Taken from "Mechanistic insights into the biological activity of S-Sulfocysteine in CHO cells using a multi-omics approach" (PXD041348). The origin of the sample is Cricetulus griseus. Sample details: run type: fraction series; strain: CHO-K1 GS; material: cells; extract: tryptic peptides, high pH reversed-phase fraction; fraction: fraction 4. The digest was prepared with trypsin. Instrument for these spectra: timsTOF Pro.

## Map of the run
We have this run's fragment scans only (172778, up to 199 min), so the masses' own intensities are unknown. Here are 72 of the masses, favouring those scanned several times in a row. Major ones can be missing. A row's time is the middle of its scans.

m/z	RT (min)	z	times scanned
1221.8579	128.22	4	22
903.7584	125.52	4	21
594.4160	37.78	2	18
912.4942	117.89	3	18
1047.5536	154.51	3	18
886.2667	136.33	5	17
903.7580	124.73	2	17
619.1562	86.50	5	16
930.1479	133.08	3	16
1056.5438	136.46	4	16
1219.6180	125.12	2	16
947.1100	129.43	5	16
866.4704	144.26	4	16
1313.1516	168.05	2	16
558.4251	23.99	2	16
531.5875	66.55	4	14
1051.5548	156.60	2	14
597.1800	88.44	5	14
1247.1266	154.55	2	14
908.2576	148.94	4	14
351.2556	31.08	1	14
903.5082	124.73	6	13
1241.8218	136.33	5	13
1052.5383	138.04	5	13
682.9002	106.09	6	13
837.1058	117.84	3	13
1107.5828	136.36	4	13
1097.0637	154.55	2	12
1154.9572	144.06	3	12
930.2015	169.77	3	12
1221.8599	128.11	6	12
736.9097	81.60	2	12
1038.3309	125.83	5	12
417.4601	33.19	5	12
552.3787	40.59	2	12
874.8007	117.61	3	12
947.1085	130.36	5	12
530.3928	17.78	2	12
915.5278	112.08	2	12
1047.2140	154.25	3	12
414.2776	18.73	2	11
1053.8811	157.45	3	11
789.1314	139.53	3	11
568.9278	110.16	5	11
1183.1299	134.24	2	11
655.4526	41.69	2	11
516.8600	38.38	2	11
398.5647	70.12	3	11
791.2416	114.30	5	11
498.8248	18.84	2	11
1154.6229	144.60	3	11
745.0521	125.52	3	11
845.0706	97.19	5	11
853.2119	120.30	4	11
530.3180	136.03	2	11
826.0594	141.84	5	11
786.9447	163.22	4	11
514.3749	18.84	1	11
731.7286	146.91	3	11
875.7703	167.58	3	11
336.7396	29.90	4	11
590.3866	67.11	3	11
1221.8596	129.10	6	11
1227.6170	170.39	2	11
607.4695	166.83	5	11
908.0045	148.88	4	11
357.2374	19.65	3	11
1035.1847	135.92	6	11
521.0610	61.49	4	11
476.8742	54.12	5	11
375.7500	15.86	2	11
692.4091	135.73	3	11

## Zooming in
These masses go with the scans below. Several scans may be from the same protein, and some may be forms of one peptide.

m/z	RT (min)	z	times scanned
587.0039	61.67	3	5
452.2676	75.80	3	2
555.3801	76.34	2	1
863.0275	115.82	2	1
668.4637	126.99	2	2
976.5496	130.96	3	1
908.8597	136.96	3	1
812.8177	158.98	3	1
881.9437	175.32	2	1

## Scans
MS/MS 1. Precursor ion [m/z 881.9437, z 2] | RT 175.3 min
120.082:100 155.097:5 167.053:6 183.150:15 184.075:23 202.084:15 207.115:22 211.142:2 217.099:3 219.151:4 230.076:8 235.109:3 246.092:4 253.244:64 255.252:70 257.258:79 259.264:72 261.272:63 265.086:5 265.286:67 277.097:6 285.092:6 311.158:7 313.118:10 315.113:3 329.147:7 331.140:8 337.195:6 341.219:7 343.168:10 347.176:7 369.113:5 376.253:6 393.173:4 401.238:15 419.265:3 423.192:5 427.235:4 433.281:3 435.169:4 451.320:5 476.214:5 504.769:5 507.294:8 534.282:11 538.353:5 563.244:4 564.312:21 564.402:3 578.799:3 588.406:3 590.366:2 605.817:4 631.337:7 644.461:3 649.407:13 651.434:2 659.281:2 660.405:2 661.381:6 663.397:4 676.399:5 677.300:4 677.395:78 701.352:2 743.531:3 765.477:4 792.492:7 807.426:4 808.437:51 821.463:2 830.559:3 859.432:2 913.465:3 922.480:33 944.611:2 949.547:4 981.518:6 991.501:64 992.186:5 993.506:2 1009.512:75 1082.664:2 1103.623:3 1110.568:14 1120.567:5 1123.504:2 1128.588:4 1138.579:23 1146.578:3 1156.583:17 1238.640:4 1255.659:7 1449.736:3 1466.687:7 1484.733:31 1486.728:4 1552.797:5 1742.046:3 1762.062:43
Peptide candidates: {"[+304.2071]-AMGIMNSFVNDIF": "99%"}
Peak annotations: Imm-F = 120.082; int VND = 329.147; b(1) = 376.253; int FVND = 476.214; b(2) = 507.294; b(3) = 564.312; a(4) = 649.407; b(4) = 677.395; b(5) = 808.437; b(6) = 922.480; a(7) = 981.518; b(7)-H2O = 991.501; b(7) = 1009.512; a(8) = 1128.588; b(8)-H2O = 1138.579; b(8) = 1156.583; b(9)-NH3 = 1238.640; b(9) = 1255.659; b(11)-H2O = 1466.687; b(11) = 1484.733

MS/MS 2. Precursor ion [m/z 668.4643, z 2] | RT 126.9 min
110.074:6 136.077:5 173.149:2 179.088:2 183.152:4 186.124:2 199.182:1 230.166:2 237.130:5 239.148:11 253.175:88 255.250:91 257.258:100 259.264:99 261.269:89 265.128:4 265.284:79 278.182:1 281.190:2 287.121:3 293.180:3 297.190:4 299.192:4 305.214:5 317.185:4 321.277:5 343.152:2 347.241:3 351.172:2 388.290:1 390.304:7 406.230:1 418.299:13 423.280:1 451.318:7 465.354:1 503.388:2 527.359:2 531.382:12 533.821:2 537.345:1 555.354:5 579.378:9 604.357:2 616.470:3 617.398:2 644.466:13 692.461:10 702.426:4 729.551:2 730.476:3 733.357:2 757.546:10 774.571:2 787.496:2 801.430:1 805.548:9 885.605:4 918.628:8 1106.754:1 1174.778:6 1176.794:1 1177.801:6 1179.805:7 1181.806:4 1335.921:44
Peptide candidates: {"[+304.2071]-LLILAGK[+304.2071]": "45%"}
Peak annotations: intact tag = 305.214; a(1) = 390.304; b(1) = 418.299; y(1) = 451.318; a(2) = 503.388; b(2) = 531.382; y(3) = 579.378; a(3) = 616.470; b(3) = 644.466; y(4) = 692.461; a(4) = 729.551; b(4) = 757.546; y(5) = 805.548; b(6) = 885.605; y(6) = 918.628; parent = 1335.921

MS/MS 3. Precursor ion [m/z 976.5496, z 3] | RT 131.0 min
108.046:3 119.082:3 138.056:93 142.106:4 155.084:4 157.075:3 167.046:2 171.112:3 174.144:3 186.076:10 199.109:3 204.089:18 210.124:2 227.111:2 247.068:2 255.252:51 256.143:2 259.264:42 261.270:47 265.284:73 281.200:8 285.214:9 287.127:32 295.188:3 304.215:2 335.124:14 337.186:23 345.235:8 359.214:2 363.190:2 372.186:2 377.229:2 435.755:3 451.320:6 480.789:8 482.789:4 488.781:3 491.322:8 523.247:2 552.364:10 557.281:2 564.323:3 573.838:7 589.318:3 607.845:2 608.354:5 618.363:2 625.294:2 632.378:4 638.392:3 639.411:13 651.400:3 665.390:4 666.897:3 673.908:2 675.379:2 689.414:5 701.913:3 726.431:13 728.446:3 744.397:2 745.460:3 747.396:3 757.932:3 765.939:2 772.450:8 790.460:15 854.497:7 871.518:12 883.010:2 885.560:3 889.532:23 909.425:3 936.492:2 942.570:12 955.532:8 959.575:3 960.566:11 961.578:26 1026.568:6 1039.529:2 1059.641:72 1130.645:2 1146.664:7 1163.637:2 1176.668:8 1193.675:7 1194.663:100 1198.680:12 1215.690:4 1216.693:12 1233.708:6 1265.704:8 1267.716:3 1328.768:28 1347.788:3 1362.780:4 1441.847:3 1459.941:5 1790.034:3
Peptide candidates: {"[+304.2071]-SVPTTVAVSSLLAPAATQSSTK[+304.2071] + O-linked sugar of composition HexNAc1 (+203.079 Da) (site open)": "90%"}
Peak annotations: oxonium HexNAc fragment = 138.056; int VA = 171.112; oxonium HexNAc-H2O = 186.076; int PT = 199.109; oxonium HexNAc = 204.089; int AATQ = 372.186; y(1) = 451.320; b(2) = 491.322; y(2) = 552.364; y(9)-NH3²⁺ = 589.318; y(3) = 639.411; b(4) = 689.414; y(4) = 726.431; b(5)-H2O = 772.450; b(5) = 790.460; y(5) = 854.497; b(6)-H2O = 871.518; y(15)²⁺ = 883.010; b(6) = 889.532; b(7)-H2O = 942.570; y(6) = 955.532; b(7) = 960.566; y(7) = 1026.568; b(8) = 1059.641; b(9) = 1146.664; y(9)-H2O = 1176.668; y(9) = 1194.663; b(10)-H2O = 1215.690; b(10) = 1233.708; y(10) = 1265.704; b(11)-H2O = 1328.768; Y0²⁺ = 1362.780; b(12)-H2O = 1441.847

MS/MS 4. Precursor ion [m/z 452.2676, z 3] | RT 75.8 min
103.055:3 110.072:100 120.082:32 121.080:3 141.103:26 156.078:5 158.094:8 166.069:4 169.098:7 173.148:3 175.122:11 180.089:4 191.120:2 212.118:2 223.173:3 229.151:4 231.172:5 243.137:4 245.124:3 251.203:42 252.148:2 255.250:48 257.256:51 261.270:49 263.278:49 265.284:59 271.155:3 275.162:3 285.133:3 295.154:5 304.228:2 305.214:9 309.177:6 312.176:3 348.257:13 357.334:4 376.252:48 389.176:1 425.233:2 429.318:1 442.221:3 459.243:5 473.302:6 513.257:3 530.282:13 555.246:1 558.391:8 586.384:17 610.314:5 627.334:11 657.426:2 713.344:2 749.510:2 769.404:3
Peptide candidates: no confident match

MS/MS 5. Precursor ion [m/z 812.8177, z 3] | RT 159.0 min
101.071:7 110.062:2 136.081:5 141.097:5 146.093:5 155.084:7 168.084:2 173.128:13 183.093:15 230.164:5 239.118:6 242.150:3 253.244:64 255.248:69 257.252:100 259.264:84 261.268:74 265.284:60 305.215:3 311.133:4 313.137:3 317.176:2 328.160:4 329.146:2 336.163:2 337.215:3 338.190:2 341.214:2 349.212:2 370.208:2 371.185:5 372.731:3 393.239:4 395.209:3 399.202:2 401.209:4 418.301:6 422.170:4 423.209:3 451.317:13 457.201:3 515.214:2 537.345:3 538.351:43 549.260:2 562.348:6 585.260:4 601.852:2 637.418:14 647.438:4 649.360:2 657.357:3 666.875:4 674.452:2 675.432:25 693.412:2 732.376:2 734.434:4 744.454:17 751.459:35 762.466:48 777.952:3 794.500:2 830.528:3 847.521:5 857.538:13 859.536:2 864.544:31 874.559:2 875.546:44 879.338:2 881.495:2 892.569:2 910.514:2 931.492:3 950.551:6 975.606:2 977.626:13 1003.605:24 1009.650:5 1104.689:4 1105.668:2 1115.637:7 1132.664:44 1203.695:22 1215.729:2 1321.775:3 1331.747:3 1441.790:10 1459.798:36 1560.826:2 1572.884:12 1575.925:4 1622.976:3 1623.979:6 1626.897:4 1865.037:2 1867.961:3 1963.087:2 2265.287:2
Peptide candidates: {"[+304.2071]-LSGLSLQEAQQILNVSK[+304.2071]": "99%"}
Peak annotations: Imm-Q = 101.071; int LQ = 242.150; intact tag = 305.215; int QEA-H2O = 311.133; int AQQ = 328.160; int QEA = 329.146; int ILN = 341.214; int QQI = 370.208; b(1) = 418.301; y(1) = 451.317; int QEAQ = 457.201; y(2) = 538.351; b(3) = 562.348; y(3) = 637.418; a(4) = 647.438; b(4) = 675.432; y(4)-NH3 = 734.434; b(5)-H2O = 744.454; y(4) = 751.459; b(5) = 762.466; y(5)-NH3 = 847.521; b(6)-H2O = 857.538; y(5) = 864.544; b(6) = 875.546; y(13)²⁺ = 881.495; a(7) = 975.606; y(6) = 977.626; b(7) = 1003.605; b(9) = 1203.695; y(8)-H2O = 1215.729; b(10) = 1331.747; b(11)-H2O = 1441.790; b(11) = 1459.798; b(12) = 1572.884

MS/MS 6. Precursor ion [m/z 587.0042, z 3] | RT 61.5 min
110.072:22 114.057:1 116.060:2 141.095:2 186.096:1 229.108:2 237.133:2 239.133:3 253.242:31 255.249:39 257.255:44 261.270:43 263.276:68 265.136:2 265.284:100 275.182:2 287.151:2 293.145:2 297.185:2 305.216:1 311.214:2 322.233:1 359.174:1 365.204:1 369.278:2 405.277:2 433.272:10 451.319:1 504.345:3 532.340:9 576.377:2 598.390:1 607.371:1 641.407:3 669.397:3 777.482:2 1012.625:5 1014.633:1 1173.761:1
Peptide candidates: {"[+304.2071]-QVHPDTGIS[-18.0106]SK[+304.2071]": "15%", "[+304.2071]-QVHPDTGISS[-18.0106]K[+304.2071]": "15%"}
Peak annotations for the leading candidate: Imm-H = 110.072; intact tag = 305.216; a(1) = 405.277; b(1) = 433.272; y(1) = 451.319; a(2) = 504.345; b(2) = 532.340; y(3) = 607.371; a(3) = 641.407; b(3) = 669.397; y(5) = 777.482

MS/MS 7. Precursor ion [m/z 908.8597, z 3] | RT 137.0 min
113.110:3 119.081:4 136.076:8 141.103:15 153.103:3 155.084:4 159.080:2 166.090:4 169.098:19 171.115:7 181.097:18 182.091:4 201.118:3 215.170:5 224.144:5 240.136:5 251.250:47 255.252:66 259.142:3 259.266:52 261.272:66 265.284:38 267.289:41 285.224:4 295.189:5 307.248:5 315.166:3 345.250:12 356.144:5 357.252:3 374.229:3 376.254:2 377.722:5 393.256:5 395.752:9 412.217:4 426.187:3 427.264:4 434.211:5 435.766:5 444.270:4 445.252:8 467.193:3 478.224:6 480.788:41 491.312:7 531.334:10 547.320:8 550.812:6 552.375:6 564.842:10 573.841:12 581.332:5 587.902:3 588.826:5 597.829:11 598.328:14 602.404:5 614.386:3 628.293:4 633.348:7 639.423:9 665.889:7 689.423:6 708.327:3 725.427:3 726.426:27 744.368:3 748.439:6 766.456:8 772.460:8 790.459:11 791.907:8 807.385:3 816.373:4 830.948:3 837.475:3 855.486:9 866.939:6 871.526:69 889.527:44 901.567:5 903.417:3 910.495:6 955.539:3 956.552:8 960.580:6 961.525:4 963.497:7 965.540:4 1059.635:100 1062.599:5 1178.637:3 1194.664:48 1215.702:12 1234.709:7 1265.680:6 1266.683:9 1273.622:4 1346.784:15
Peptide candidates: {"[+304.2071]-SVPTTVAVSSLLAPAATQSSTK[+304.2071]": "99%"}
Peak annotations: b(2) = 491.312; y(2) = 552.375; y(9)-H2O²⁺ = 588.826; y(9)²⁺ = 597.829; y(9)²⁺ 13C = 598.328; y(10)²⁺ = 633.348; b(4) = 689.423; y(4) = 726.426; b(5)-H2O = 772.460; b(5) = 790.459; y(5)-NH3 = 837.475; b(6)-H2O = 871.526; b(6) = 889.527; y(6) = 955.539; b(7) = 960.580; b(8) = 1059.635; y(9) = 1194.664; b(10)-H2O = 1215.702; y(10) = 1265.680; y(10) 13C = 1266.683; b(11) = 1346.784

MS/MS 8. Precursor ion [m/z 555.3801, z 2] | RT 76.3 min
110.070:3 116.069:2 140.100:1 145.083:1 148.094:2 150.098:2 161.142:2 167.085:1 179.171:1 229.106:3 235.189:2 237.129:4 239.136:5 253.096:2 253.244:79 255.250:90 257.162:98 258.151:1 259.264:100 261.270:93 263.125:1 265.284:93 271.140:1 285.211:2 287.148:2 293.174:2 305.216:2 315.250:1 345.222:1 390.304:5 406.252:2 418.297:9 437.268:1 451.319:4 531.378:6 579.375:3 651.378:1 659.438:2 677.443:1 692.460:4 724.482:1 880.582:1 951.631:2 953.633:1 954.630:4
Peptide candidates: no peptide assigned

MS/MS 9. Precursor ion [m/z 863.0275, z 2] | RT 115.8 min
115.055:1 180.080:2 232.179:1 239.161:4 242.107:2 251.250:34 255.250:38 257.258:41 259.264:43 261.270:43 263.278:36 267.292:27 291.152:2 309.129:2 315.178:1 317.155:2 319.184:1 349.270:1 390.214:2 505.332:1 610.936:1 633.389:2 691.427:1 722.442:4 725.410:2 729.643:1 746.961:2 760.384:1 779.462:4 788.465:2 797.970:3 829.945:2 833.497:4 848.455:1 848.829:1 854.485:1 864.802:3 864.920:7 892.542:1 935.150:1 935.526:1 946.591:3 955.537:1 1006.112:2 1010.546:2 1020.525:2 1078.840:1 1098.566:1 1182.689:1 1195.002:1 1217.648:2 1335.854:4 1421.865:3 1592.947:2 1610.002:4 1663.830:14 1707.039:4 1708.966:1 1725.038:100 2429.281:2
Peptide candidates: {"[+304.2071]-SLQSLLGPSSK[+304.2071]": "45%"}
Peak annotations: b(2) = 505.332; b(3) = 633.389; y(4) = 722.442; y(5) = 779.462; b(5) = 833.497; y(6) = 892.542; b(6) = 946.591; parent = 1725.038

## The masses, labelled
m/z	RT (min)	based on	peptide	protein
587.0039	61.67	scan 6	[+304.2071]-QVHPDTGIS[-18.0106]SK[+304.2071] (only a guess)	Histone H3.1t (G3HHM2), if the peptide is right
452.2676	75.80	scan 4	no label	-
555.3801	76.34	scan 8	no label	-
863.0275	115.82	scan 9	[+304.2071]-SLQSLLGPSSK[+304.2071] (only a guess)	Coronin (A0A061HW82), if the peptide is right
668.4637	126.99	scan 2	[+304.2071]-LLILAGK[+304.2071] (only a guess)	Coronin (A0A061HW82), if the peptide is right
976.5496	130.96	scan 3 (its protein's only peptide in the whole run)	[+304.2071]-SVPTTVAVSSLLAPAATQSSTK[+304.2071] and O-linked sugar of composition HexNAc1 (+203.079 Da), position not fixed by the fragments	Znf598 (rests on one peptide)
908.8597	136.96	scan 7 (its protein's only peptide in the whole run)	[+304.2071]-SVPTTVAVSSLLAPAATQSSTK[+304.2071]	Znf598 (rests on one peptide)
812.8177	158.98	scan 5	[+304.2071]-LSGLSLQEAQQILNVSK[+304.2071]	Coronin (A0A061HW82)
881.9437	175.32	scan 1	[+304.2071]-AMGIMNSFVNDIF	Histone H3.1t (G3HHM2)